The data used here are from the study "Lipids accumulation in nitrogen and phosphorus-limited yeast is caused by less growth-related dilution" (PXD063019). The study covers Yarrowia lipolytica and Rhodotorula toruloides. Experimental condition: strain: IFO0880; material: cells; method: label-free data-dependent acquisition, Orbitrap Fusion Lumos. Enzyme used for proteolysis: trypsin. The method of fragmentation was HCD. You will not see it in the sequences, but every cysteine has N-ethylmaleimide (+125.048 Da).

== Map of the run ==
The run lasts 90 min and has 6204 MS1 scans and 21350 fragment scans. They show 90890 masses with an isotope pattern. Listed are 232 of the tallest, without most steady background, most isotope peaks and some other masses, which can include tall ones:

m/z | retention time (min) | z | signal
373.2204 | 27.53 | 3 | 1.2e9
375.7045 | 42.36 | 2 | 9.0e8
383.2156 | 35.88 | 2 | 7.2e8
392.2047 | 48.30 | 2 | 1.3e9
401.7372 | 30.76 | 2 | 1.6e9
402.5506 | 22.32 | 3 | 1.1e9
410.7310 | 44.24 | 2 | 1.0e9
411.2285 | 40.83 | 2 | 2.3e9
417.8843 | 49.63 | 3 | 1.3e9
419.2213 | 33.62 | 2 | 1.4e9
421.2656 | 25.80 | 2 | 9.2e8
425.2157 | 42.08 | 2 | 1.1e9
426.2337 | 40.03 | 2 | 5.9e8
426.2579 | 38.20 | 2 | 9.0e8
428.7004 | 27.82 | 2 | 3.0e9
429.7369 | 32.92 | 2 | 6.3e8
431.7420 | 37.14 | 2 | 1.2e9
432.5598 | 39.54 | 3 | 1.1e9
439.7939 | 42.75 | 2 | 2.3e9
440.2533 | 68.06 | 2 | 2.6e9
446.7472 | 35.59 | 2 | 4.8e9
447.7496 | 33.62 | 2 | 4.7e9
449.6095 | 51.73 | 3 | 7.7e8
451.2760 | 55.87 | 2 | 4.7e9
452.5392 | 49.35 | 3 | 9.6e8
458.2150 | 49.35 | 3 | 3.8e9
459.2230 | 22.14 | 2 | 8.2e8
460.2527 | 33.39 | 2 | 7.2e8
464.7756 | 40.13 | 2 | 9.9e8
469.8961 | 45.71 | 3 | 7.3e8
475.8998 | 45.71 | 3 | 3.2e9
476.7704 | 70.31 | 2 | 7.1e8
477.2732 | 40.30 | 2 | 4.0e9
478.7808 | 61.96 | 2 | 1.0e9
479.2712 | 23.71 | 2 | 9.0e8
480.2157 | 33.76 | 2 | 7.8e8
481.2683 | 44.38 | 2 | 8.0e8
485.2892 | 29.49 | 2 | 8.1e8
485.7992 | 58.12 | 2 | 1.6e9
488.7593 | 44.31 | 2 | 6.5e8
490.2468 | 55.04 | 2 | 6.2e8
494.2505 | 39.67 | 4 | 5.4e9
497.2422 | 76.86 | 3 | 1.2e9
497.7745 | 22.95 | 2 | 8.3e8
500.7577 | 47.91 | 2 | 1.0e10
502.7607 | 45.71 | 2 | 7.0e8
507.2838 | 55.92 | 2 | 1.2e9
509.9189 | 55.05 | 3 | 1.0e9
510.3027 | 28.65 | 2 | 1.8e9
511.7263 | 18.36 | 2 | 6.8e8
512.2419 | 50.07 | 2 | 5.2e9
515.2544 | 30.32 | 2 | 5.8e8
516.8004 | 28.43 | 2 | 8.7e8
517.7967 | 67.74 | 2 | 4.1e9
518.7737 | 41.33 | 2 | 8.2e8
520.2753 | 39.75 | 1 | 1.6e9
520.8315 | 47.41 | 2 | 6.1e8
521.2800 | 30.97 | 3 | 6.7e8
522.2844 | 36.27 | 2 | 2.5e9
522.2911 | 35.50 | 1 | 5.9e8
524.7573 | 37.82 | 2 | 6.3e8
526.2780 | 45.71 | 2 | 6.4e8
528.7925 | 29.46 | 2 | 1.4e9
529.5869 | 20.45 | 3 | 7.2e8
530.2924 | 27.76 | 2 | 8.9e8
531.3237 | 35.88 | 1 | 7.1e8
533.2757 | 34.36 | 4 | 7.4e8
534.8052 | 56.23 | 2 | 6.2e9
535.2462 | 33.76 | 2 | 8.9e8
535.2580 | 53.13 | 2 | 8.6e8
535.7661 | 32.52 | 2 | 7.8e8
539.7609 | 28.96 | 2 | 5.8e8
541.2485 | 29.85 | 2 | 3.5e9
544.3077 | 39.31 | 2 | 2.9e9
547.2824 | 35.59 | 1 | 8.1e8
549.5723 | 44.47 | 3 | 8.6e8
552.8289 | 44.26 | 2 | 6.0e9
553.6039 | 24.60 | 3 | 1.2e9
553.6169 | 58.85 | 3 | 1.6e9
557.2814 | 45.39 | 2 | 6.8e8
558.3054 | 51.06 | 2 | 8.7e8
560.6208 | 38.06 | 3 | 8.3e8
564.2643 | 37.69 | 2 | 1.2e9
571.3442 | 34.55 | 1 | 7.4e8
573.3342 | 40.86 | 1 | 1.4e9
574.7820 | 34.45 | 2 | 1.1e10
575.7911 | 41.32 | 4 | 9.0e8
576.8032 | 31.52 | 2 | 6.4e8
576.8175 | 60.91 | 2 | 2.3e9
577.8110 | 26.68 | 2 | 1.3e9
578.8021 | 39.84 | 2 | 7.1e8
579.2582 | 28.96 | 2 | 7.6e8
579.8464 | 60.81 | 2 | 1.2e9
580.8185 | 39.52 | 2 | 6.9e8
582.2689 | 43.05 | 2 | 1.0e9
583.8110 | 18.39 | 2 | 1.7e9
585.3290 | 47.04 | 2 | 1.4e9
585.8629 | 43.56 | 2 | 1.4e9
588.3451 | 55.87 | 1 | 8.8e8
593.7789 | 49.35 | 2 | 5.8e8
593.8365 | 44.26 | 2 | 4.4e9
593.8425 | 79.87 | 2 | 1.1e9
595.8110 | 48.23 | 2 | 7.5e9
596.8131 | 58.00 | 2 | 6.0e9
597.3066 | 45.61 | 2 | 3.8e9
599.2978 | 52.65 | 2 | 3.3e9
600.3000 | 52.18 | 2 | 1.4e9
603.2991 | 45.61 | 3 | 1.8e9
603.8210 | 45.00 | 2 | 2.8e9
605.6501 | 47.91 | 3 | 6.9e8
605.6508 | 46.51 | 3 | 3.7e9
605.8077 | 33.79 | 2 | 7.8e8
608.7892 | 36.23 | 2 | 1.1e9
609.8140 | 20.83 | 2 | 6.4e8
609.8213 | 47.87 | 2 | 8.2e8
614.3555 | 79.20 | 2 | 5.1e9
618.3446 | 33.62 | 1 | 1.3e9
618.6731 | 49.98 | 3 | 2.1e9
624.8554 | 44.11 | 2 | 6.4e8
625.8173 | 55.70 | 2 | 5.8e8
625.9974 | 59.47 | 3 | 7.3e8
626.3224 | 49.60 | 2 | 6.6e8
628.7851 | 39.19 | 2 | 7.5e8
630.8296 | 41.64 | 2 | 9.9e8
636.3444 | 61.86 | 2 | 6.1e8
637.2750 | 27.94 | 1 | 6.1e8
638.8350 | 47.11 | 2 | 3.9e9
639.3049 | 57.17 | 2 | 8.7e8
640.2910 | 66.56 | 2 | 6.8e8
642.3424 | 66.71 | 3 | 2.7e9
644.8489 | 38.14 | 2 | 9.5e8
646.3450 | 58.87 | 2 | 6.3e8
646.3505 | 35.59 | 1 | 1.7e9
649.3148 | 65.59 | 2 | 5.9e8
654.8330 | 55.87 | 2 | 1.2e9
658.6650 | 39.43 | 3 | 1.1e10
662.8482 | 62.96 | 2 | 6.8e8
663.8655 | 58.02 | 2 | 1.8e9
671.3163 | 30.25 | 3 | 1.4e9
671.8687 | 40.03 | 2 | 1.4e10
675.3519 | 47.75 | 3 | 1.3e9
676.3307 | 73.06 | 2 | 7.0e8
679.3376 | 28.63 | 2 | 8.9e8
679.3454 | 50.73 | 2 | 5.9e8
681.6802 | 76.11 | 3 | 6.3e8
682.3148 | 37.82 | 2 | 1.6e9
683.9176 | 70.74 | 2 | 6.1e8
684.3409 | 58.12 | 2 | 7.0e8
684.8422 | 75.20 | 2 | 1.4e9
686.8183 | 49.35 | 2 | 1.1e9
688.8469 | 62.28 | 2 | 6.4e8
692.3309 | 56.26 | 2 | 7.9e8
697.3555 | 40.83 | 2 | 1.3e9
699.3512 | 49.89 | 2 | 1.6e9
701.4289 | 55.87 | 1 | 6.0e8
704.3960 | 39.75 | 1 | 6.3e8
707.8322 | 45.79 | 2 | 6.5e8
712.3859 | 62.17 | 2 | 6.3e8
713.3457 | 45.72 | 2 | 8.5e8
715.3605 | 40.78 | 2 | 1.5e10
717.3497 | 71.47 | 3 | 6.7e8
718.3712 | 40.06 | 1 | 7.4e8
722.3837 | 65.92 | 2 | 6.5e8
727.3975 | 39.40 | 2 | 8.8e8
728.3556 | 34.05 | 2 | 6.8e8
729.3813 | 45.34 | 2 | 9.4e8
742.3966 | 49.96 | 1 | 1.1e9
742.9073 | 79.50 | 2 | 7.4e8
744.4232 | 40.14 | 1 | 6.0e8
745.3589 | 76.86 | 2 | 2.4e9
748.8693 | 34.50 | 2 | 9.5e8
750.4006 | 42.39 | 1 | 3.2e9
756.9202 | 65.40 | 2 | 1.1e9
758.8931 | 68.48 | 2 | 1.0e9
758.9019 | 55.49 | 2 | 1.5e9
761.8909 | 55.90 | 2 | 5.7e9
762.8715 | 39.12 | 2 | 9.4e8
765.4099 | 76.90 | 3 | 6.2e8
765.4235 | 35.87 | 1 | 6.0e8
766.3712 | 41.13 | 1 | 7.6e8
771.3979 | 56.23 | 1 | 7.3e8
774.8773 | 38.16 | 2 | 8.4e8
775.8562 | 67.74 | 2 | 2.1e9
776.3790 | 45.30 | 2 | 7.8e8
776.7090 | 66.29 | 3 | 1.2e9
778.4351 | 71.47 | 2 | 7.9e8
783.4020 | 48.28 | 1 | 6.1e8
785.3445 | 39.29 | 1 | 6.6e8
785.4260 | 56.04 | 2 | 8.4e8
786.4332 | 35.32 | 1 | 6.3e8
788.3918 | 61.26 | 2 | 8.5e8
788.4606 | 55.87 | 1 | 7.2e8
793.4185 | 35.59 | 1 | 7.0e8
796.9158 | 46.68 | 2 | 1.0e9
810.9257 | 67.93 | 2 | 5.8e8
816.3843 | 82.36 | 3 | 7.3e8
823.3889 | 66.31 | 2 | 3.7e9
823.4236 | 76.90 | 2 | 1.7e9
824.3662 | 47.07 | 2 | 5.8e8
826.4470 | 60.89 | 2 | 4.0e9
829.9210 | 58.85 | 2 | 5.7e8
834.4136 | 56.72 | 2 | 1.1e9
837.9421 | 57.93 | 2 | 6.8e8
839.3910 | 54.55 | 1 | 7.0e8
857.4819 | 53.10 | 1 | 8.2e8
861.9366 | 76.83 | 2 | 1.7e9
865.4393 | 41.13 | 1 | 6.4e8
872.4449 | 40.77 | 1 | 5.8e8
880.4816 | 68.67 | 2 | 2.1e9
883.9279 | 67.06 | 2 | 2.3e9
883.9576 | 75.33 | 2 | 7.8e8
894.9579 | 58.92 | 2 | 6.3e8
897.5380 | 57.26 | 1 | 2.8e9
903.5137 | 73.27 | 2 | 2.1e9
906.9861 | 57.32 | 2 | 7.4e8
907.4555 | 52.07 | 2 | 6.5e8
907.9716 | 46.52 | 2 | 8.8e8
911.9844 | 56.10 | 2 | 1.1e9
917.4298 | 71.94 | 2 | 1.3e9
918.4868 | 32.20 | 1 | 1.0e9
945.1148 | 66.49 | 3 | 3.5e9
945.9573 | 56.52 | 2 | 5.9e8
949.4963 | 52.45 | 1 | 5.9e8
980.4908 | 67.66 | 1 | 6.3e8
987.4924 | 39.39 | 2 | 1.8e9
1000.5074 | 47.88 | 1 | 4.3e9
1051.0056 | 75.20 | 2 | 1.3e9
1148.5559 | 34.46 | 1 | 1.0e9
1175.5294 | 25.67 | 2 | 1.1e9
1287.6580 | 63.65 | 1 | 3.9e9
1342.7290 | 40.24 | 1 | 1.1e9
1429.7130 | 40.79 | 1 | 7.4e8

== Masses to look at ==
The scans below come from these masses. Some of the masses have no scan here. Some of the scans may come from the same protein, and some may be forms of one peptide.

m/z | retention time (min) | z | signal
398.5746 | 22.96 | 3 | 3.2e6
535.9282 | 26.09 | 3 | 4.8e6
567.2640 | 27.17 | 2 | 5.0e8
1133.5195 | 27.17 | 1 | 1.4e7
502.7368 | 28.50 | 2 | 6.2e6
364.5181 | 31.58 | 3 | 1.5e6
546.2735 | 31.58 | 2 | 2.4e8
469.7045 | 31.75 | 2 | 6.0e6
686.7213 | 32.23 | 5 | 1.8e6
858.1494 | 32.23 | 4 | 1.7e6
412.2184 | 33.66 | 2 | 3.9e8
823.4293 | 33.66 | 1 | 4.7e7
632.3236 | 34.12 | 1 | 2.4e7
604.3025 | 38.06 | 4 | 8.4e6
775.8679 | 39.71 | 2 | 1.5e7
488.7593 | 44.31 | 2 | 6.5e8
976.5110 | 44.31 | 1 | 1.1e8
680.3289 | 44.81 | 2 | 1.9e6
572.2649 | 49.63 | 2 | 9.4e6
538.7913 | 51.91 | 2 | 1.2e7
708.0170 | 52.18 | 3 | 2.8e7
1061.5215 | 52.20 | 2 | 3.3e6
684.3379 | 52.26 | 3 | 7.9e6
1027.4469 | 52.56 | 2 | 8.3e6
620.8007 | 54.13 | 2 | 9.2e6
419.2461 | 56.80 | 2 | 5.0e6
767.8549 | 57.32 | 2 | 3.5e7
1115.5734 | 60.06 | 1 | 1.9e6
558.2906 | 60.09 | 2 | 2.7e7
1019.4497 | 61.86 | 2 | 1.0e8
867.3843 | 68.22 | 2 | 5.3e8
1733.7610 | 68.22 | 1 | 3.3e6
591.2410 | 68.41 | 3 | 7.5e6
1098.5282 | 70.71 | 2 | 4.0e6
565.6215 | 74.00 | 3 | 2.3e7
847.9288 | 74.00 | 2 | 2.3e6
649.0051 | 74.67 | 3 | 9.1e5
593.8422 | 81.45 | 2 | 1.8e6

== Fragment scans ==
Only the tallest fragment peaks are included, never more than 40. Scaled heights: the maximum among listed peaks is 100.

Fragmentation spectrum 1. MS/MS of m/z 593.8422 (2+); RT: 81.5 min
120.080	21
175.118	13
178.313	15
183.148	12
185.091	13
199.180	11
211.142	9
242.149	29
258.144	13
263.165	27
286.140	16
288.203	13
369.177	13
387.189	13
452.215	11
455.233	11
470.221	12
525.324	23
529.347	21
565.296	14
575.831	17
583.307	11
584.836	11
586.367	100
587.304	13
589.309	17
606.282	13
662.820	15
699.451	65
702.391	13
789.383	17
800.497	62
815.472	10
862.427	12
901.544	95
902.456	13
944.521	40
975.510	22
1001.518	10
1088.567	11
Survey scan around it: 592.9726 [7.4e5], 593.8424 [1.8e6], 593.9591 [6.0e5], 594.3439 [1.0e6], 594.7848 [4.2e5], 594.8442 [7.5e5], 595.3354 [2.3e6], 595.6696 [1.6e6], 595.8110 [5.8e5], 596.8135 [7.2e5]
Proposed peptides:
1. N(deam)GITTLGGLIAR | almost certain, 98%
Fragment annotation: y1 175.118, y5 529.347, y6 586.367, y7 699.451, y8 800.497, y9 901.544, b3 286.140, b4 387.189, b4-H2O 369.177, b5-H2O 470.221, b6-H2O 583.307, a3 258.144, p-H2O++ 584.836

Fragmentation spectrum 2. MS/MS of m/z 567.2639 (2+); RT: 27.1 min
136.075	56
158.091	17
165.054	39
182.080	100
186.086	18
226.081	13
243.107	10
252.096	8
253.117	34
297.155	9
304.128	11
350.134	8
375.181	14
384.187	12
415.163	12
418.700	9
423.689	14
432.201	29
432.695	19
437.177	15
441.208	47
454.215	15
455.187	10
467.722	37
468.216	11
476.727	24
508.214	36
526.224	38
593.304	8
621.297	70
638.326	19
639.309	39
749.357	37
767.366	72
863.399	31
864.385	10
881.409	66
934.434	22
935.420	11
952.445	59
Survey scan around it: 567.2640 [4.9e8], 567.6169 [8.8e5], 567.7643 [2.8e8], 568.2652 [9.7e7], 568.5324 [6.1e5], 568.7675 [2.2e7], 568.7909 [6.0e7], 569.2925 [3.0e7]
Proposed peptides:
1. ETSHALQNAY | almost certain, 99%
Fragment annotation: y1 182.080, y2 253.117, b4 455.187, b5 526.224, b6 639.309, b7 767.366, b7++ 384.187, b8 881.409, b8++ 441.208, b9 952.445, b9++ 476.727, y3-NH3 350.134, b4-H2O 437.177, b5-H2O 508.214, b6-H2O 621.297, b7-H2O 749.357, b7-H2O++ 375.181, b8-H2O 863.399, b8-NH3 864.385, b8-H2O++ 432.201, b8-NH3++ 432.695, b9-H2O 934.434, b9-NH3 935.420, b9-H2O++ 467.722, b9-NH3++ 468.216, internal-NA-CO 158.091, internal-NA 186.086, internal-QN 243.107, immonium Y 136.075

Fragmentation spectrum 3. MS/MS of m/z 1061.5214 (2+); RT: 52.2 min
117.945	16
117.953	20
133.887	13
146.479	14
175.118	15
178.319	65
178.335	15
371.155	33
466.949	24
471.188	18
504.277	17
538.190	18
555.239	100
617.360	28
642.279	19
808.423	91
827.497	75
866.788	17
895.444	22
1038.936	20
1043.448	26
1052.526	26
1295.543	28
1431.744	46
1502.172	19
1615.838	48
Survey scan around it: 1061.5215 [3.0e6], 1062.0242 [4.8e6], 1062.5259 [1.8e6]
Proposed peptides:
1. ASSSSSPSPSADPHPILSELR | highly likely, 90%
Fragment annotation: y1 175.118, y4 504.277, y5 617.360, y7 827.497, y13 1431.744, y15 1615.838, y15++ 808.423, y17++ 895.444, b14 1295.543, p-H2O++ 1052.526, internal-PSAD 371.155, internal-PSPSAD 555.239

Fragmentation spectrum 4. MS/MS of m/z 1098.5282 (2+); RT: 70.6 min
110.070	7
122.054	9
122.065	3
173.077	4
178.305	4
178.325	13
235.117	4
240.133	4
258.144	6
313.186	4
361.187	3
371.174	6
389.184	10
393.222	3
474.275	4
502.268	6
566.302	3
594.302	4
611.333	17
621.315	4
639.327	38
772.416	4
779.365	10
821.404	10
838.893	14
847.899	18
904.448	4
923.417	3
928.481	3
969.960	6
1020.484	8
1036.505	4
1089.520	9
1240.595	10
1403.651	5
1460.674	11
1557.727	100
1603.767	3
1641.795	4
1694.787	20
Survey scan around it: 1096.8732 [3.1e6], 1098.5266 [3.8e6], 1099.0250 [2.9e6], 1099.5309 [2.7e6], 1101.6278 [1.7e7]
Proposed peptides:
1. GVTMIHPGYGFLSENAEFAR | almost certain, 99%
Fragment annotation: y3 393.222, y8 923.417, y9 1036.505, y11 1240.595, y12 1403.651, y13 1460.674, y14 1557.727, y14++ 779.365, y15 1694.787, y15++ 847.899, y16++ 904.448, y17++ 969.960, y18++ 1020.484, b3 258.144, b4 389.184, b5 502.268, b6 639.327, b15 1603.767, y15-H2O++ 838.893, b3-H2O 240.133, b4-H2O 371.174, b6-H2O 621.315, a4 361.187, a5 474.275, a6 611.333, p-H2O++ 1089.520, internal-HP 235.117, immonium H 110.070

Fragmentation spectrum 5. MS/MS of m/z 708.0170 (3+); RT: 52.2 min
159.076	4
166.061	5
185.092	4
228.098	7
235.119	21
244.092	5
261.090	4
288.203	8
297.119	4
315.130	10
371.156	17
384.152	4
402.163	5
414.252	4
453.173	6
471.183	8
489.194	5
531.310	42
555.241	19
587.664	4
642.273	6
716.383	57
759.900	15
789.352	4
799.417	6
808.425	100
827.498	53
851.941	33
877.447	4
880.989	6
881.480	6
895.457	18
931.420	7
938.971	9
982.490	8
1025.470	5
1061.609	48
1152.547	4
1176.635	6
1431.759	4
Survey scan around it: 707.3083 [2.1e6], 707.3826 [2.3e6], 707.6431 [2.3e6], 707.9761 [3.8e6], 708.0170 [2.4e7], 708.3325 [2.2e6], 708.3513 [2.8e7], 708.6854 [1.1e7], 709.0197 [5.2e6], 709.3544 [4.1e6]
The same neutral mass as scan 3, in a different charge state and at about the same time. Shared peaks include scan 3's y7, y13, y15++ and y17++.
Proposed peptides:
1. ASSSSSPSPSADPHPILSELR | almost certain, 99%
Fragment annotation: y2 288.203, y7 827.498, y7++ 414.252, y9 1061.609, y9++ 531.310, y10 1176.635, y13 1431.759, y13++ 716.383, y14++ 759.900, y15++ 808.425, y16++ 851.941, y17++ 895.457, y18++ 938.971, y19++ 982.490, b2 159.076, y15-H2O++ 799.417, b3-H2O 228.098, b4-H2O 315.130, b5-H2O 402.163, b6-H2O 489.194, internal-SP 185.092, internal-PH 235.119, internal-PSAD 371.156, internal-PSPSAD 555.241

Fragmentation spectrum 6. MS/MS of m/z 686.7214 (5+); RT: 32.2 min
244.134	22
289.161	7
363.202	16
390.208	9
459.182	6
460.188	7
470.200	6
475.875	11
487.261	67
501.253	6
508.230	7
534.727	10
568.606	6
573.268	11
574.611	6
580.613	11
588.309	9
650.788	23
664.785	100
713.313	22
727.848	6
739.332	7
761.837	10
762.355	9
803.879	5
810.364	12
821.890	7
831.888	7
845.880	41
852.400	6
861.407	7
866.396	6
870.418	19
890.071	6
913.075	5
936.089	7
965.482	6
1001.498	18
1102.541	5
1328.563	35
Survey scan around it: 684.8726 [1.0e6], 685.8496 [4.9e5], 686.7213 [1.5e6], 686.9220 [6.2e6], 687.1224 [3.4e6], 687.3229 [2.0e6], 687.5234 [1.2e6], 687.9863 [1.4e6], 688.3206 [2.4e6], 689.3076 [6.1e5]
Proposed peptides:
1. SSSAHPGSHYGPYPPPAPSTGASHTPAASSTPTGGR | almost certain, 99%
Fragment annotation: y3 289.161, y4 390.208, y5 487.261, y5++ 244.134, y6 588.309, y11 1001.498, y11++ 501.253, y12 1102.541, y16++ 727.848, y18++ 821.890, y19++ 870.418, y19+++ 580.613, y27+++ 861.407, b5 470.200, b11++ 534.727, b13 1328.563, b13++ 664.785, b14++ 713.313, b14+++ 475.875, b15++ 761.837, b15+++ 508.230, b16++ 810.364, b17++ 845.880, b27+++ 866.396, b28+++ 890.071, internal-PPPA 363.202

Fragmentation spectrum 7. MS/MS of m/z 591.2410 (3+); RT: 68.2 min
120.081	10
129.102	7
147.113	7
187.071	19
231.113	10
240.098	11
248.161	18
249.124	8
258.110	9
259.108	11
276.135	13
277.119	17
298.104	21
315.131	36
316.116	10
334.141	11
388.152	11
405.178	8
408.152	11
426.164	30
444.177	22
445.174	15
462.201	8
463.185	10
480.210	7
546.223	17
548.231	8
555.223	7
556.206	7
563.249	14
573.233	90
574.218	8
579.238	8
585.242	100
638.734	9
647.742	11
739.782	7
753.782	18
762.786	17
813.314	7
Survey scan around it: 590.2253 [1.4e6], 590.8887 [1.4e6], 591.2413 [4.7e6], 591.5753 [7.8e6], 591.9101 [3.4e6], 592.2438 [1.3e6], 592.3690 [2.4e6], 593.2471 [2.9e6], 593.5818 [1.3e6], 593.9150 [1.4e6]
Proposed peptides:
1. EGEQFANAFFDTETK with a calcium ion in place of two protons (+37.947 Da); the site is not settled | about even, 40%
Fragment annotation: y1 147.113, y2 248.161, y7++ 463.185, y14+++ 548.231, b2 187.071, b3 316.116, b4 444.177, y1-H2O 129.102, y4-NH3++ 231.113, y14-NH3++ 813.314, b3-H2O 298.104, b4-H2O 426.164, b5-H2O 573.233, b5-NH3 574.218, p-H2O+++ 585.242, internal-EQ-H2O 240.098, internal-EQ 258.110, internal-QF 276.135, internal-GEQ 315.131, internal-EQF 405.178, internal-GEQF 462.201, immonium F 120.081

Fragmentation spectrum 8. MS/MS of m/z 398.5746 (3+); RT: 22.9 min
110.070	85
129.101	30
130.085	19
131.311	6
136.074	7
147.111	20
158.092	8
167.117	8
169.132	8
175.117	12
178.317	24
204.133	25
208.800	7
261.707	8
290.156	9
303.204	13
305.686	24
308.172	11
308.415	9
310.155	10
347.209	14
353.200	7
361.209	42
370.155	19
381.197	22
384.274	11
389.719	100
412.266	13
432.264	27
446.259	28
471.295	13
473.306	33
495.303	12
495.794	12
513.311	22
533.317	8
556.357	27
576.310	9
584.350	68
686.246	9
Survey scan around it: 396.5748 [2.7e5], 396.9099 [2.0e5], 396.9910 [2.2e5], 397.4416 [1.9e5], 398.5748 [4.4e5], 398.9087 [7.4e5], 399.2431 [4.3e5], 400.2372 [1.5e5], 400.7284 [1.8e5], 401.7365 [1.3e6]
Proposed peptides:
1. RGVVTAHGIVGK | almost certain, 99%
Fragment annotation: y1 147.111, y2 204.133, y3 303.204, y5 473.306, y6++ 305.686, b4 412.266, b5 513.311, b6 584.350, b7++ 361.209, b8++ 389.719, b9++ 446.259, b10++ 495.794, y1-H2O 129.101, y1-NH3 130.085, b5-H2O 495.303, a6 556.357, internal-HGI 308.172, immonium H 110.070

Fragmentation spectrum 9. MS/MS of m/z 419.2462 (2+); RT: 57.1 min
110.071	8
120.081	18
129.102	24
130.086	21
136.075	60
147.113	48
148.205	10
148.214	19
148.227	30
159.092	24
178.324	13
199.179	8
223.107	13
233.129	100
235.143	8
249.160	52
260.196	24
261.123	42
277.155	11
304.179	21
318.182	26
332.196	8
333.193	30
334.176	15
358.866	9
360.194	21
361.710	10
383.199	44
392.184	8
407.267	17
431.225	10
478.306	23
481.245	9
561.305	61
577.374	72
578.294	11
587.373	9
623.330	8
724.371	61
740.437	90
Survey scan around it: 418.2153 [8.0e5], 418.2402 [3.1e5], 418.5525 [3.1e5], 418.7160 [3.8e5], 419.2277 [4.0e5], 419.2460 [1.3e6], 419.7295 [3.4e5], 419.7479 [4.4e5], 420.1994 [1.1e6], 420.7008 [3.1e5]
Proposed peptides:
1. PYVAFLK | almost certain, 98%
Fragment annotation: y1 147.113, y2 260.196, y3 407.267, y4 478.306, y5 577.374, y6 740.437, b2 261.123, b3 360.194, b4 431.225, b5 578.294, y1-H2O 129.102, y1-NH3 130.086, a2 233.129, a3 332.196, internal-VAF 318.182, internal-YVA 334.176, internal-YVAF 481.245, immonium F 120.081, immonium Y 136.075

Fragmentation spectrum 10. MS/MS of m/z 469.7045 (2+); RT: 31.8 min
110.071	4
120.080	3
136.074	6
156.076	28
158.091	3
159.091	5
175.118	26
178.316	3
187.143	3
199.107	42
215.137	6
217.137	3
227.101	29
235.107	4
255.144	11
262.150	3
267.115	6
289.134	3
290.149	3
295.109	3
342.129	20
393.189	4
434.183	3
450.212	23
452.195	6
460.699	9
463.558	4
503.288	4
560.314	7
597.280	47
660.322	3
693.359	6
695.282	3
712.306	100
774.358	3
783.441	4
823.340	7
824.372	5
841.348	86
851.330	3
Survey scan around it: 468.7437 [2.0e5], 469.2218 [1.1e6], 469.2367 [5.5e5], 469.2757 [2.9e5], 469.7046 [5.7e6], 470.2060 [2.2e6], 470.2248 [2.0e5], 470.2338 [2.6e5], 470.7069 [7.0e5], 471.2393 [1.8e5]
Proposed peptides:
1. PEDFGMSR | almost certain, 99%
Fragment annotation: y1 175.118, y2 262.150, y3 393.189, y4 450.212, y5 597.280, y6 712.306, y7 841.348, b2 227.101, b3 342.129, y1-NH3 158.091, y6-NH3 695.282, y7-H2O 823.340, a2 199.107, p-H2O++ 460.699, immonium F 120.080

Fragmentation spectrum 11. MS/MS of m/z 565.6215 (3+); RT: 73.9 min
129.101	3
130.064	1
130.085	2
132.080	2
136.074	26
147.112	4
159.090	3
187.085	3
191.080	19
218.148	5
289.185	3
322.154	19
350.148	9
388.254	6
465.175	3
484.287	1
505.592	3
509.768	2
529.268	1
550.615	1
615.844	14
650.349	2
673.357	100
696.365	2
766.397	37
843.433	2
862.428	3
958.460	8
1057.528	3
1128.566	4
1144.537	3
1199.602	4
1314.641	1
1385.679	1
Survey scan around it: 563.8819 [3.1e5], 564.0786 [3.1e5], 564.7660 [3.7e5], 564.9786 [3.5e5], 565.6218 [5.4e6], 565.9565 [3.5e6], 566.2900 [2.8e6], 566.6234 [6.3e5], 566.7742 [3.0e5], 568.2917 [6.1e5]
Proposed peptides:
1. YWDVLRPDFDVAAK | almost certain, 99%
Fragment annotation: y1 147.112, y2 218.148, y3 289.185, y4 388.254, y6 650.349, y8 862.428, y9++ 509.768, y11++ 615.844, y12++ 673.357, y13++ 766.397, b2 350.148, b3 465.175, y1-H2O 129.101, y1-NH3 130.085, a2 322.154, internal-DVLR 484.287, immonium Y 136.074, immonium W 159.090

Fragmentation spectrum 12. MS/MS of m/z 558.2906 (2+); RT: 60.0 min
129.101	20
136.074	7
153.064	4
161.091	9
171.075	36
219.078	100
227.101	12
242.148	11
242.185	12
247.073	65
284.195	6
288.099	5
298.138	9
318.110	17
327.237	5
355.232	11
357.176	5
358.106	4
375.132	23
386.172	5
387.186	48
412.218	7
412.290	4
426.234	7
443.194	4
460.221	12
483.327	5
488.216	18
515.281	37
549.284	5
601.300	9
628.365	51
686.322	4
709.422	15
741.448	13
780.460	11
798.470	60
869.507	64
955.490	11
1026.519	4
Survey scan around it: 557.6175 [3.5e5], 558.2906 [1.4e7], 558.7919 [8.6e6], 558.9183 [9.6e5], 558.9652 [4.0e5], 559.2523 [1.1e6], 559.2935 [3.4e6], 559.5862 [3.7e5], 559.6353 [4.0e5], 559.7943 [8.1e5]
Proposed peptides:
1. DMAGLLKPEAA | almost certain, 99%
Fragment annotation: y2 161.091, y4 387.186, y5 515.281, y6 628.365, y7 741.448, y8 798.470, y9 869.507, b2 247.073, b3 318.110, b4 375.132, b5 488.216, b6 601.300, b9 955.490, b10 1026.519, y8-H2O 780.460, a2 219.078, a5 460.221, p-H2O++ 549.284, internal-PE 227.101, internal-AGL 242.148, internal-LK 242.185, internal-GLL 284.195, internal-PEA 298.138, internal-AGLL 355.232, internal-GLLK 412.290, internal-KPEA 426.234

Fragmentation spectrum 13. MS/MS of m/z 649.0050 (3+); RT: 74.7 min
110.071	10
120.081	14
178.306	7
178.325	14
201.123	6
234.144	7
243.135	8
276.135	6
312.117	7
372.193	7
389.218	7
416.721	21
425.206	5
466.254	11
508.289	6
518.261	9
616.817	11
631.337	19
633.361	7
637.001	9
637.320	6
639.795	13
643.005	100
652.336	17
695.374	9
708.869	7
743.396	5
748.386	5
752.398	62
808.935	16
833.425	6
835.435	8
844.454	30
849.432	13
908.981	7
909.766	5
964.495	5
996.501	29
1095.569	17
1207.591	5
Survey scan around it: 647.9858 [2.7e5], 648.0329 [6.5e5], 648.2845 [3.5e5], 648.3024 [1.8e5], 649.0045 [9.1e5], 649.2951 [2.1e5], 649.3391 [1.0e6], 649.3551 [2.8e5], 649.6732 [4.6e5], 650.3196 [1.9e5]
Proposed peptides:
1. QEALSIAHVFTDLNATSK | almost certain, 99%
Fragment annotation: y2 234.144, y6 633.361, y7 748.386, y8 849.432, y9 996.501, y10 1095.569, y11++ 616.817, y12++ 652.336, y14++ 752.398, y15++ 808.935, y16++ 844.454, y17++ 908.981, y14-H2O++ 743.396, b3-NH3 312.117, b4-NH3 425.206, b7-H2O 695.374, b8-NH3 833.425, b8-H2O++ 416.721, b9-H2O++ 466.254, p-H2O+++ 643.005, internal-LS 201.123, immonium H 110.071, immonium F 120.081

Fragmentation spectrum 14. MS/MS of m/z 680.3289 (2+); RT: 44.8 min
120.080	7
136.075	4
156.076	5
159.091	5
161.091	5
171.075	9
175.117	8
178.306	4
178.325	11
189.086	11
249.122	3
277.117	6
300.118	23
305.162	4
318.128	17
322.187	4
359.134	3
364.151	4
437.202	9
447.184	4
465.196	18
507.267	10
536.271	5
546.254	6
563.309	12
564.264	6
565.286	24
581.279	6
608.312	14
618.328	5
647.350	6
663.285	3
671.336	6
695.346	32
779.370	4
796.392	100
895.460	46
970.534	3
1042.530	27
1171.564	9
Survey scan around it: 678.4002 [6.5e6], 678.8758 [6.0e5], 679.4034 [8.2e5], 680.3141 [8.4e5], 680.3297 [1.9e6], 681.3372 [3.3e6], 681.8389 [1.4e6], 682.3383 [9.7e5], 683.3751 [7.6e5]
Proposed peptides:
1. TSEFVTSTGQFR | almost certain, 99%
Fragment annotation: y1 175.117, y2 322.187, y4 507.267, y5 608.312, y6 695.346, y7 796.392, y8 895.460, y9 1042.530, y10 1171.564, b2 189.086, b3 318.128, b4 465.196, b5 564.264, y2-NH3 305.162, y7-NH3 779.370, b2-H2O 171.075, b3-H2O 300.118, b4-H2O 447.184, b5-H2O 546.254, a2 161.091, a4 437.202, a5 536.271, internal-EF-CO 249.122, internal-EF 277.117, internal-SEF 364.151, immonium F 120.080

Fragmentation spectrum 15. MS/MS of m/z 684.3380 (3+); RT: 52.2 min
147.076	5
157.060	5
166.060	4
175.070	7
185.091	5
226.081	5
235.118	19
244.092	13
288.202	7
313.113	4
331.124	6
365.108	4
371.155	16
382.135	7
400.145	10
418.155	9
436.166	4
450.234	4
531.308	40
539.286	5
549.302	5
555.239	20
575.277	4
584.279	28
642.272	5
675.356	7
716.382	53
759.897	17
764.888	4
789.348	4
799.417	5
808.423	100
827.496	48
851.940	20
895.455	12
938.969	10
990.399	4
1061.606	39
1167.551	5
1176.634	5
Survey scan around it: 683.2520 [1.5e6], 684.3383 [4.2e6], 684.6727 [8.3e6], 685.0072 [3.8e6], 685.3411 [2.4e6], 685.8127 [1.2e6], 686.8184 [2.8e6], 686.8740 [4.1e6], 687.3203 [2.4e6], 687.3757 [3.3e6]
Against scan 3, the neutral mass is about 71.04 Da lighter. The peaks in common include scan 3's y7, y15++ and y17++.
Proposed peptides:
1. SSSSSPSPSADPHPILSELR | almost certain, 99%
Fragment annotation: y2 288.202, y7 827.496, y9 1061.606, y9++ 531.308, y10 1176.634, y13++ 716.382, y14++ 759.897, y15++ 808.423, y16++ 851.940, y17++ 895.455, y18++ 938.969, b2 175.070, b5 436.166, b11 990.399, y15-H2O++ 799.417, b2-H2O 157.060, b3-H2O 244.092, b4-H2O 331.124, b5-H2O 418.155, a2 147.076, internal-SP 185.091, internal-PH 235.118, internal-PSAD 371.155, internal-PSPSAD 555.239

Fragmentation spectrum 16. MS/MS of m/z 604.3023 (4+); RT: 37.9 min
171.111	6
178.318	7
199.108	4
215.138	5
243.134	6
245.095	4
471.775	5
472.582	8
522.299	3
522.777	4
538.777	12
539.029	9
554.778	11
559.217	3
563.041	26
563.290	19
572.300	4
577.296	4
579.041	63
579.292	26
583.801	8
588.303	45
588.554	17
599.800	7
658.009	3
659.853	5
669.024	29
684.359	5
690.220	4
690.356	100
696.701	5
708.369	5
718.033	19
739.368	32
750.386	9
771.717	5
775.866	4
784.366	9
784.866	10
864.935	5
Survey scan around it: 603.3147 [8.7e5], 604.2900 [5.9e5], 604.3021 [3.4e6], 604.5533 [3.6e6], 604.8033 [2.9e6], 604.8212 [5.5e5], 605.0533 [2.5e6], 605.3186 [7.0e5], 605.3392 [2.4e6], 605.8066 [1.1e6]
Proposed peptides:
1. TPM(ox)PSRPESPGAM(ox)TPSINSLRR | highly likely, 90%
Fragment annotation: y8++ 471.775, y9++ 522.299, y12++ 659.853, y13++ 708.369, y13+++ 472.582, y16++ 864.935, y18+++ 658.009, y19+++ 690.356, y20+++ 739.368, y20++++ 554.778, y21+++ 771.717, y21++++ 579.041, b2 199.108, a2 171.111, p-CH4SO++++ 588.303, p-H2O++++ 599.800, y21++++ iso1 579.292, p-CH4SO++++ iso1 588.554

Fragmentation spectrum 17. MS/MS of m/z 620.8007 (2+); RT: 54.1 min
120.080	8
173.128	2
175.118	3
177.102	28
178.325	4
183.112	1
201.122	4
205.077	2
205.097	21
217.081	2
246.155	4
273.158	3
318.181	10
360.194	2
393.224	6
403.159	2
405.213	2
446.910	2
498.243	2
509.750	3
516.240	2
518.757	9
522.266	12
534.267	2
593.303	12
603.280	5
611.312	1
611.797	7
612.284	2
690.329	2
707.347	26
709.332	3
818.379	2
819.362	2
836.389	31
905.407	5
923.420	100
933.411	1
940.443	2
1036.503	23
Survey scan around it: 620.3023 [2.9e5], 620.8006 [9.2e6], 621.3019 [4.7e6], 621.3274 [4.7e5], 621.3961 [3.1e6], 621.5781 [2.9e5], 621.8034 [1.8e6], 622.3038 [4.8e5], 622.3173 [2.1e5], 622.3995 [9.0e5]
Compared with scan 4, this peptide measures about 955.45 Da lighter. Recurring here: that scan's y3, y8 and y9.
Proposed peptides:
1. GFLSENAEFAR | almost certain, 99%
Fragment annotation: y1 175.118, y2 246.155, y3 393.224, y4 522.266, y5 593.303, y6 707.347, y7 836.389, y8 923.420, y9 1036.503, y9++ 518.757, b2 205.097, b3 318.181, b4 405.213, y7-H2O 818.379, y7-NH3 819.362, y8-H2O 905.407, y9-H2O++ 509.750, b5-H2O 516.240, a2 177.102, p-H2O++ 611.797, p-NH3++ 612.284, internal-LS-CO 173.128, internal-LS-H2O 183.112, internal-LS 201.122, internal-SE 217.081, immonium F 120.080

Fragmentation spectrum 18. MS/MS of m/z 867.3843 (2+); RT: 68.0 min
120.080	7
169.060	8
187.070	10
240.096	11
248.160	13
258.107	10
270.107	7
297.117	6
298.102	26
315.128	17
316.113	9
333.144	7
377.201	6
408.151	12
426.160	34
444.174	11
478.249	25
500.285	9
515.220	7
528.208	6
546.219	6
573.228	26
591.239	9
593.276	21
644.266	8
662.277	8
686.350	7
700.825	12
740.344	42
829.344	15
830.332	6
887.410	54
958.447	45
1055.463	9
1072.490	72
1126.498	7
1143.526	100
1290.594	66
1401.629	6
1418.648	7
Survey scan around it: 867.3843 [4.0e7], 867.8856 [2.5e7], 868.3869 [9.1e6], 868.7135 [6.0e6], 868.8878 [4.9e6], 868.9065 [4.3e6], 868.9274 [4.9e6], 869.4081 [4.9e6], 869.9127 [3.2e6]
Proposed peptides:
1. EGEQFANAFFDTETK | almost certain, 99%
Fragment annotation: y2 248.160, y3 377.201, y4 478.249, y5 593.276, y6 740.344, y7 887.410, y8 958.447, y9 1072.490, y10 1143.526, y11 1290.594, y12 1418.648, b2 187.070, b3 316.113, b4 444.174, b5 591.239, b6 662.277, y9-NH3 1055.463, y10-NH3 1126.498, y12-NH3 1401.629, y12-H2O++ 700.825, b2-H2O 169.060, b3-H2O 298.102, b4-H2O 426.160, b5-H2O 573.228, b6-H2O 644.266, b8-H2O 829.344, b8-NH3 830.332, internal-EQ-H2O 240.096, internal-EQ 258.107, internal-GEQ-H2O 297.117, internal-GEQ 315.128, immonium F 120.080

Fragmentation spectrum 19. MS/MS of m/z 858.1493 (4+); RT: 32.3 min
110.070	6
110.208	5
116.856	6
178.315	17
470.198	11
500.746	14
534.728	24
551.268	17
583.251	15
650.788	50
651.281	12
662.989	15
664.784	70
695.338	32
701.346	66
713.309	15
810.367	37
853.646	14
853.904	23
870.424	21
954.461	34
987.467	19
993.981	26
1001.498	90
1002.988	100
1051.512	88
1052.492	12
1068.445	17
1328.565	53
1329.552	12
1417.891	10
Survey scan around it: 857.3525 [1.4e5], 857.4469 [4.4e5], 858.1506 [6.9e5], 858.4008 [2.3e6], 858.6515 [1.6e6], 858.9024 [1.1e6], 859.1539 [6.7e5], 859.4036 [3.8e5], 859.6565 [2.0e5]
Same neutral mass as scan 6, at another charge and at about the same time. Recurring here: scan 6's b5, b11++, b13, b13++, b14++, b16++, y11 and y19++.
Proposed peptides:
1. SSSAHPGSHYGPYPPPAPSTGASHTPAASSTPTGGR | highly likely, 90%
Fragment annotation: y11 1001.498, y19++ 870.424, y21++ 954.461, y22++ 1002.988, y23++ 1051.512, y23+++ 701.346, y31+++ 987.467, b5 470.198, b11 1068.445, b11++ 534.728, b12++ 583.251, b13 1328.565, b13++ 664.784, b14++ 713.309, b16++ 810.367, y22-H2O++ 993.981, p-H2O++++ 853.646, immonium H 110.070, p-H2O++++ iso1 853.904

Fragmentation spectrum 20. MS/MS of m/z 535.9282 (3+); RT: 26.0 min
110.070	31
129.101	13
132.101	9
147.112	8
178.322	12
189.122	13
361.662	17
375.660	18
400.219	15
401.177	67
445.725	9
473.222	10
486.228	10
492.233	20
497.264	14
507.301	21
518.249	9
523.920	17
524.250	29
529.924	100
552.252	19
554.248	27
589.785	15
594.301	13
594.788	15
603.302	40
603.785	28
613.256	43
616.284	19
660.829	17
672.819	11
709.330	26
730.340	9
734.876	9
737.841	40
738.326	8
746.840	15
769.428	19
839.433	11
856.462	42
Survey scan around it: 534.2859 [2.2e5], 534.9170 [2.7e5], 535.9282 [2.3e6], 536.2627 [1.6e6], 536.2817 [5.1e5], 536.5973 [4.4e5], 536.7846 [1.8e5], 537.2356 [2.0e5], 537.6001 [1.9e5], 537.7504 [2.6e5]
Proposed peptides:
1. ERDPDHSNRVPNGL | almost certain, 99%
Fragment annotation: y1 132.101, y2 189.122, y4 400.219, y7 769.428, y8 856.462, y9++ 497.264, y11++ 603.302, b3 401.177, b5 613.256, b6++ 375.660, b9++ 554.248, b10++ 603.785, b12++ 709.330, b13++ 737.841, y8-NH3 839.433, y11-H2O++ 594.301, p-H2O+++ 529.924, immonium H 110.070

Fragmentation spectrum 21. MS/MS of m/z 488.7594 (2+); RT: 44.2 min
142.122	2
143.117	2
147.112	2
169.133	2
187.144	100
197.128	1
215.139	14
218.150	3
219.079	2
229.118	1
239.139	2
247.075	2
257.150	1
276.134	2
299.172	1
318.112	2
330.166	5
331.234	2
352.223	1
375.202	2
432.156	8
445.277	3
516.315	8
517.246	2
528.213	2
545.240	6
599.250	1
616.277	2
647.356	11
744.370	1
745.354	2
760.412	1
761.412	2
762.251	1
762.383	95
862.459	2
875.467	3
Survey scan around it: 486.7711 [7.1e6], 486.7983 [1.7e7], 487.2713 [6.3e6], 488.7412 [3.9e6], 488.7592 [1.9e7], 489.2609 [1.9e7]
Proposed peptides:
1. TIDMANIAK | almost certain, 99%
Fragment annotation: y1 147.112, y2 218.150, y3 331.234, y4 445.277, y5 516.315, y6 647.356, y7 762.383, y8 875.467, b2 215.139, b3 330.166, y7-H2O 744.370, y7-NH3 745.354, b2-H2O 197.128, a2 187.144, internal-DM-CO 219.079, internal-ID 229.118, internal-DM 247.075, internal-ANI 299.172, internal-DMA 318.112, internal-DMAN 432.156

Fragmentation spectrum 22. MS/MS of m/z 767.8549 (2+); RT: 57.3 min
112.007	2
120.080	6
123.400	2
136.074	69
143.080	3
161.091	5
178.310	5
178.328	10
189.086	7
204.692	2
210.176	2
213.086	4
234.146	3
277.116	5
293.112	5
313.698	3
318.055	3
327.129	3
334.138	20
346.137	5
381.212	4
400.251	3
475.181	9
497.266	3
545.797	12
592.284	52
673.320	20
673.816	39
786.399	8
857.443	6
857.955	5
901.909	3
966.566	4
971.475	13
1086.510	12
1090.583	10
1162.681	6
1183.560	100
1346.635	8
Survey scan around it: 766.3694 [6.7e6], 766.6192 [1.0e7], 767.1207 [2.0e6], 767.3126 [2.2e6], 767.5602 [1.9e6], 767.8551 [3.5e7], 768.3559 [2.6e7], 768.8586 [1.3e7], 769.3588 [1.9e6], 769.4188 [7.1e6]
Proposed peptides:
1. TSYPDNAIYEFSK | almost certain, 99%
Fragment annotation: y2 234.146, y3 381.212, y5 673.320, y6 786.399, y7 857.443, y8 971.475, y9 1086.510, y10 1183.560, y10++ 592.284, y11 1346.635, y11++ 673.816, b2 189.086, b3-H2O 334.138, a2 161.091, internal-PD 213.086, internal-EF 277.116, internal-YE 293.112, internal-PDN 327.129, immonium F 120.080, immonium Y 136.074

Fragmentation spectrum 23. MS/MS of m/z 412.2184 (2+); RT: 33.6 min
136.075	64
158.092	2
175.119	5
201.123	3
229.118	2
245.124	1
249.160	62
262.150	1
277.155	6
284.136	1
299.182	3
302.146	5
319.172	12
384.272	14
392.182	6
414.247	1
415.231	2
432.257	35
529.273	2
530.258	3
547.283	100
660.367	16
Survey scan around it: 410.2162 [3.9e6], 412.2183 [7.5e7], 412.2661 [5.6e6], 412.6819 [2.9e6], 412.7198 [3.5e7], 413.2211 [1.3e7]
Proposed peptides:
1. YIDIGSR | almost certain, 99%
Fragment annotation: y1 175.119, y2 262.150, y3 319.172, y4 432.257, y5 547.283, y6 660.367, b2 277.155, b3 392.182, y1-NH3 158.092, y2-NH3 245.124, y3-NH3 302.146, y4-H2O 414.247, y4-NH3 415.231, y5-H2O 529.273, y5-NH3 530.258, a2 249.160, internal-ID-CO 201.123, internal-ID 229.118, immonium Y 136.075

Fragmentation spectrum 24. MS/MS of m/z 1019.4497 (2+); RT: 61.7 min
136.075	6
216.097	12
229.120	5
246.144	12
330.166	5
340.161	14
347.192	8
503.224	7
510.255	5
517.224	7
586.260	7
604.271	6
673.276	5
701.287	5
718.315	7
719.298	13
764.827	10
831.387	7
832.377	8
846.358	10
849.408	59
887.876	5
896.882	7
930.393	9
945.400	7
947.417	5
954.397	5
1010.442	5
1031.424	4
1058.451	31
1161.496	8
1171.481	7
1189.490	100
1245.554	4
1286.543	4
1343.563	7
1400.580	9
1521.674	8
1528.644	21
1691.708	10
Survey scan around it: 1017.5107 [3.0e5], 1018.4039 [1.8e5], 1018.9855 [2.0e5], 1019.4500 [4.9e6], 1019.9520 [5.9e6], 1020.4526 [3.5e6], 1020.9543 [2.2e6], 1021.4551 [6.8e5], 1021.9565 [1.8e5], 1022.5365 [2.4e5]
Proposed peptides:
1. ASDSGVFEHQMPGGQYTNL | almost certain, 99%
Fragment annotation: y2 246.144, y3 347.192, y4 510.255, y8 849.408, y11 1245.554, y13 1521.674, b6 517.224, b9 930.393, b10 1058.451, b11 1189.490, b12 1286.543, b13 1343.563, b14 1400.580, b15 1528.644, b15++ 764.827, b16 1691.708, b16++ 846.358, b17++ 896.882, y2-NH3 229.120, y3-NH3 330.166, y8-NH3 832.377, b11-H2O 1171.481, b17-H2O++ 887.876, a11 1161.496, p-H2O++ 1010.442, internal-TN 216.097, internal-PGGQ 340.161, internal-PGGQY 503.224, internal-PGGQYT 604.271, immonium Y 136.075

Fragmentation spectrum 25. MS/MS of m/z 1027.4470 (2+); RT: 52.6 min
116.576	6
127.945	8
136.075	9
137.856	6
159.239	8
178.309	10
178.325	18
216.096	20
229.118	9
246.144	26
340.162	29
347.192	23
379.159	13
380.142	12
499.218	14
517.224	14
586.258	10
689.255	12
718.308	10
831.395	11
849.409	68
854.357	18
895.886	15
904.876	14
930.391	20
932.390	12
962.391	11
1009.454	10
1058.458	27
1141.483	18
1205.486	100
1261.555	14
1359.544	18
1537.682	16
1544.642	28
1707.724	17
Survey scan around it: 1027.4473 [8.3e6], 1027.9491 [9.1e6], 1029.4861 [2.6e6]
Against scan 24, the neutral mass is about 15.99 Da heavier. Shared peaks include scan 24's b6, b9, b10, y2, y3 and y8. Moved by the same mass, divided by the ion's charge: that scan's b11 to 1205.486, b13 to 1359.544, b15 to 1544.642, b16 to 1707.724, b16++ to 854.357.
Proposed peptides:
1. ASDSGVFEHQM(ox)PGGQYTNL | almost certain, 98%
Fragment annotation: y2 246.144, y3 347.192, y8 849.409, y11 1261.555, y13 1537.682, b6 517.224, b9 930.391, b10 1058.458, b11 1205.486, b13 1359.544, b15 1544.642, b16 1707.724, b16++ 854.357, b17++ 904.876, y2-NH3 229.118, y8-H2O 831.395, b6-H2O 499.218, b11-CH4SO 1141.483, b17-H2O++ 895.886, internal-TN 216.096, internal-PGGQ 340.162, internal-YTN 379.159, immonium Y 136.075

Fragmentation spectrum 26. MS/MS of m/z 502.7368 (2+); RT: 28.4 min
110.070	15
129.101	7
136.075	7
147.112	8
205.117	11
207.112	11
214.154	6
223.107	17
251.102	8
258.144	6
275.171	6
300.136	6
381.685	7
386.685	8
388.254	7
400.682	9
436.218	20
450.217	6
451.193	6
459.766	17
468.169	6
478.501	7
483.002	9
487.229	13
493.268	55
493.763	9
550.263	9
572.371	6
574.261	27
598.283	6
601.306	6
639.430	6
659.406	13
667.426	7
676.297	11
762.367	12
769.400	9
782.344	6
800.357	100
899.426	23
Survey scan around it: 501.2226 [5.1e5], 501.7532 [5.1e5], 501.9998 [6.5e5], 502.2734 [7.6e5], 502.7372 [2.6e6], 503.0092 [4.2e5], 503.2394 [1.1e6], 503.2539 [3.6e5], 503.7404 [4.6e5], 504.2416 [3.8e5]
Proposed peptides:
1. SYVHSPEVS | almost certain, 98%
Fragment annotation: y2 205.117, b2 251.102, b4 487.229, b5 574.261, b7 800.357, b7++ 400.682, b8 899.426, b8++ 450.217, b7-H2O 782.344, a2 223.107, internal-HSPE 451.193, immonium H 110.070, immonium Y 136.075

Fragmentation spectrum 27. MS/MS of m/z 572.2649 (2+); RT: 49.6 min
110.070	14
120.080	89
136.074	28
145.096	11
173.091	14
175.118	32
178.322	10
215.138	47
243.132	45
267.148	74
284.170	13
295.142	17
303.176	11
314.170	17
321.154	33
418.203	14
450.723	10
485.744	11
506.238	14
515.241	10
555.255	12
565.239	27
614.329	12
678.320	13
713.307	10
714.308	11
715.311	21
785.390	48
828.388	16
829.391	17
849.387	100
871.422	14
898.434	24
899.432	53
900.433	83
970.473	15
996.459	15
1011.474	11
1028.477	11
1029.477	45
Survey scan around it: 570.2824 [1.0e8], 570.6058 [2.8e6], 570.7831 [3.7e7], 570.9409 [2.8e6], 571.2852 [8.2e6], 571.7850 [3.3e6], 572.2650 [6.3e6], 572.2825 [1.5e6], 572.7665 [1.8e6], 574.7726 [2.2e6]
Proposed peptides:
1. FFGNLM(ox)DAGR | almost certain, 99%
Fragment annotation: y1 175.118, y3 303.176, y4 418.203, y5 565.239, y6 678.320, y8 849.387, y9 996.459, b2 295.142, y8-CH4SO 785.390, a2 267.148, immonium F 120.080

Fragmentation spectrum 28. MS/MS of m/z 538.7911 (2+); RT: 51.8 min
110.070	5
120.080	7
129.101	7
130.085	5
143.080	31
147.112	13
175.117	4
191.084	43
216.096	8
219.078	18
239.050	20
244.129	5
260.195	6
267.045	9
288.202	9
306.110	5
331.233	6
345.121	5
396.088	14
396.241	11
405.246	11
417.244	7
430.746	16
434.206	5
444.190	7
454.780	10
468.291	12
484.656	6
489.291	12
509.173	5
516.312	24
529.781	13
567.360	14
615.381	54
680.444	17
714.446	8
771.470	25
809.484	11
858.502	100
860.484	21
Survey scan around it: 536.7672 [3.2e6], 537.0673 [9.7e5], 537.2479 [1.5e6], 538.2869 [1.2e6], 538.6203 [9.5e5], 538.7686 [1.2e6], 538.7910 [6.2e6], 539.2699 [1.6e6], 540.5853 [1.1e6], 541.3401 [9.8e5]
Proposed peptides:
1. SMSGVVVEIR | almost certain, 99%
Fragment annotation: y1 175.117, y2 288.202, y3 417.244, y4 516.312, y5 615.381, y6 714.446, y7 771.470, y8 858.502, b2 219.078, b3 306.110, b4-H2O 345.121, b5-H2O 444.190, a2 191.084, p-H2O++ 529.781, internal-SGV 244.129

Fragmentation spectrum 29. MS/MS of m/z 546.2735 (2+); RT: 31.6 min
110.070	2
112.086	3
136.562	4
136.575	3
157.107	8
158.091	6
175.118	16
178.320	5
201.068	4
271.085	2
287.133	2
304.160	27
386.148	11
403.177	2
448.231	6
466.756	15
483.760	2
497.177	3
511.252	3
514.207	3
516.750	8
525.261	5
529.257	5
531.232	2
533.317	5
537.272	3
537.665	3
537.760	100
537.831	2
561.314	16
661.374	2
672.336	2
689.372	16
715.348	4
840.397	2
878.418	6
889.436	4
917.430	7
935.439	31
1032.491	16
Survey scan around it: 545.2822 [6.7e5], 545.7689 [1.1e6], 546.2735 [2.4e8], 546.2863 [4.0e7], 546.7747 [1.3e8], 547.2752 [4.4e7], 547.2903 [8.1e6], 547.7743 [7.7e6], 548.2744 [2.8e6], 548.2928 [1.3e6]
Proposed peptides:
1. RGYAIQCR | almost certain, 99%
Fragment annotation: y1 175.118, y2 403.177, y3 531.232, y5 715.348, y6 878.418, y7 935.439, b4 448.231, b5 561.314, b6 689.372, b7 917.430, y1-H2O 157.107, y1-NH3 158.091, y2-NH3 386.148, y3-NH3 514.207, b6-NH3 672.336, a5 533.317, a6 661.374, a7 889.436, p-H2O++ 537.272, p-NH3++ 537.760, immonium R-NH3 112.086

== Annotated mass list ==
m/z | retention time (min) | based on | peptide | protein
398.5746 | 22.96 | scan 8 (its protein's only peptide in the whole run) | RGVVTAHGIVGK | BY PROTMAP: gi|472586270|gb|EMS23798.1| integral membrane protein [Rhodosporidium toruloides NP11] gi|647397644|emb|CDR40853.1| RHTO0S05e07954g1_1 [Rhodosporidium toruloides] (A0A0K3CN97) (rests on one peptide)
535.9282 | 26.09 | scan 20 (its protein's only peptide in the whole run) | ERDPDHSNRVPNGL | glutathione-specific gamma-glutamylcyclotransferase (A0A2S9ZW84) (rests on one peptide)
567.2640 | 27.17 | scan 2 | ETSHALQNAY | Pyruvate carboxylase (A0A0K3CJJ9)
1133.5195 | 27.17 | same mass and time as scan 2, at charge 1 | ETSHALQNAY | Pyruvate carboxylase (A0A0K3CJJ9)
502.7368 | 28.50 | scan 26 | SYVHSPEVS | phosphoglucomutase (alpha-D-glucose-1,6-bisphosphate-dependent) (A0A0K3CLR6)
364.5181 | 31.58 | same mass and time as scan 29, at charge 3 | RGYAIQCR | Pyruvate carboxylase (A0A0K3CJJ9)
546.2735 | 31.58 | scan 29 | RGYAIQCR | Pyruvate carboxylase (A0A0K3CJJ9)
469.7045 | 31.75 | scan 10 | PEDFGMSR | homocitrate synthase (A0A2T0A909)
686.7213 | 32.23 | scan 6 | SSSAHPGSHYGPYPPPAPSTGASHTPAASSTPTGGR | phosphoglucomutase (alpha-D-glucose-1,6-bisphosphate-dependent) (A0A0K3CLR6)
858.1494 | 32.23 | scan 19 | SSSAHPGSHYGPYPPPAPSTGASHTPAASSTPTGGR | phosphoglucomutase (alpha-D-glucose-1,6-bisphosphate-dependent) (A0A0K3CLR6)
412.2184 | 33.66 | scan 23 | YIDIGSR | homocitrate synthase (A0A2T0A909)
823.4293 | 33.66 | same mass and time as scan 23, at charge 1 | YIDIGSR | homocitrate synthase (A0A2T0A909)
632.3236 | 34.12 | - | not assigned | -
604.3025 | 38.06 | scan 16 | TPM(ox)PSRPESPGAM(ox)TPSINSLRR | Pyruvate carboxylase (A0A0K3CJJ9)
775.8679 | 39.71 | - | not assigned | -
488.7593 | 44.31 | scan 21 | TIDMANIAK | Pyruvate carboxylase (A0A0K3CJJ9)
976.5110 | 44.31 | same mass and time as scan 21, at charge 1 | TIDMANIAK | Pyruvate carboxylase (A0A0K3CJJ9)
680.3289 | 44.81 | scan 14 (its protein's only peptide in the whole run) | TSEFVTSTGQFR | GAF domain-containing protein (A0A0K3CPQ5) (rests on one peptide)
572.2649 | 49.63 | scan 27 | FFGNLM(ox)DAGR | phosphoglucomutase (alpha-D-glucose-1,6-bisphosphate-dependent) (A0A0K3CLR6)
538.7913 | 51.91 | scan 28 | SMSGVVVEIR | Pyruvate carboxylase (A0A0K3CJJ9)
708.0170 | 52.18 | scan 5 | ASSSSSPSPSADPHPILSELR | Mitochondrial import inner membrane translocase subunit Tim21 (A0A0K3CSF6)
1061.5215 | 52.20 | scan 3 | ASSSSSPSPSADPHPILSELR | Mitochondrial import inner membrane translocase subunit Tim21 (A0A0K3CSF6)
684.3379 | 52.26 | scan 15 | SSSSSPSPSADPHPILSELR | Mitochondrial import inner membrane translocase subunit Tim21 (A0A0K3CSF6)
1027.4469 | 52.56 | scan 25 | ASDSGVFEHQM(ox)PGGQYTNL | Pyruvate carboxylase (A0A0K3CJJ9)
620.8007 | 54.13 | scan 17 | GFLSENAEFAR | Pyruvate carboxylase (A0A0K3CJJ9)
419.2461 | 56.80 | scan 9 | PYVAFLK | phosphoglucomutase (alpha-D-glucose-1,6-bisphosphate-dependent) (A0A0K3CLR6)
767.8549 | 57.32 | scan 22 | TSYPDNAIYEFSK | Pyruvate carboxylase (A0A0K3CJJ9)
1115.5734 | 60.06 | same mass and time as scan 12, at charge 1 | DMAGLLKPEAA | Pyruvate carboxylase (A0A0K3CJJ9)
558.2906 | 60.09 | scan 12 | DMAGLLKPEAA | Pyruvate carboxylase (A0A0K3CJJ9)
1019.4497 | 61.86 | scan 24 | ASDSGVFEHQMPGGQYTNL | Pyruvate carboxylase (A0A0K3CJJ9)
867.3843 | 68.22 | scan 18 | EGEQFANAFFDTETK | homocitrate synthase (A0A2T0A909)
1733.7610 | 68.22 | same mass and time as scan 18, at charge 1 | EGEQFANAFFDTETK | homocitrate synthase (A0A2T0A909)
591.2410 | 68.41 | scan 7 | EGEQFANAFFDTETK with a calcium ion in place of two protons (+37.947 Da); the site is not settled (only a guess) | homocitrate synthase (A0A2T0A909), if the peptide is right
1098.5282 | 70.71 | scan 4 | GVTMIHPGYGFLSENAEFAR | Pyruvate carboxylase (A0A0K3CJJ9)
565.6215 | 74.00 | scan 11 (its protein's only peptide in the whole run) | YWDVLRPDFDVAAK | Flavin-containing monooxygenase (A0A511KPX4) (rests on one peptide)
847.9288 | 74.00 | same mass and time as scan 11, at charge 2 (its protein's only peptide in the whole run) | YWDVLRPDFDVAAK | Flavin-containing monooxygenase (A0A511KPX4) (rests on one peptide)
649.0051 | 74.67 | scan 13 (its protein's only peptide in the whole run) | QEALSIAHVFTDLNATSK | Uncharacterized protein (A0A0K3C5V5) (rests on one peptide)
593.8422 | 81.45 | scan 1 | N(deam)GITTLGGLIAR | homocitrate synthase (A0A2T0A909)

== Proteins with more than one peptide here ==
- Scans 1, 10, 18 and 23: 4 peptides of homocitrate synthase (AAT19DRAFT_14856, A0A2T0A909). These scans cover residues 76-90, 290-301 and 369-383 of its 479 residues. Scan 7 may belong here too.
- Scans 2, 4, 12, 16, 17, 21, 22, 24, 25, 28 and 29: 10 peptides of Pyruvate carboxylase (FGENESH: predicted gene_9.320, A0A0K3CJJ9). These scans cover residues 10-31, 111-130, 370-377, 595-613, 663-675, 754-764, 866-884 and 1125-1134 of its 1190 residues.
- Scans 3, 5 and 15: 2 peptides of Mitochondrial import inner membrane translocase subunit Tim21 (FGENESH: predicted gene_17.174, A0A0K3CSF6). These scans cover residues 29-49 of its 381 residues.
- Scans 6, 9, 19, 26 and 27: 4 peptides of phosphoglucomutase (alpha-D-glucose-1,6-bisphosphate-dependent) (FGENESH: predicted gene_11.240, A0A0K3CLR6). These scans cover residues 1067-1102, 1408-1414, 1424-1432 and 1573-1582 of its 2206 residues.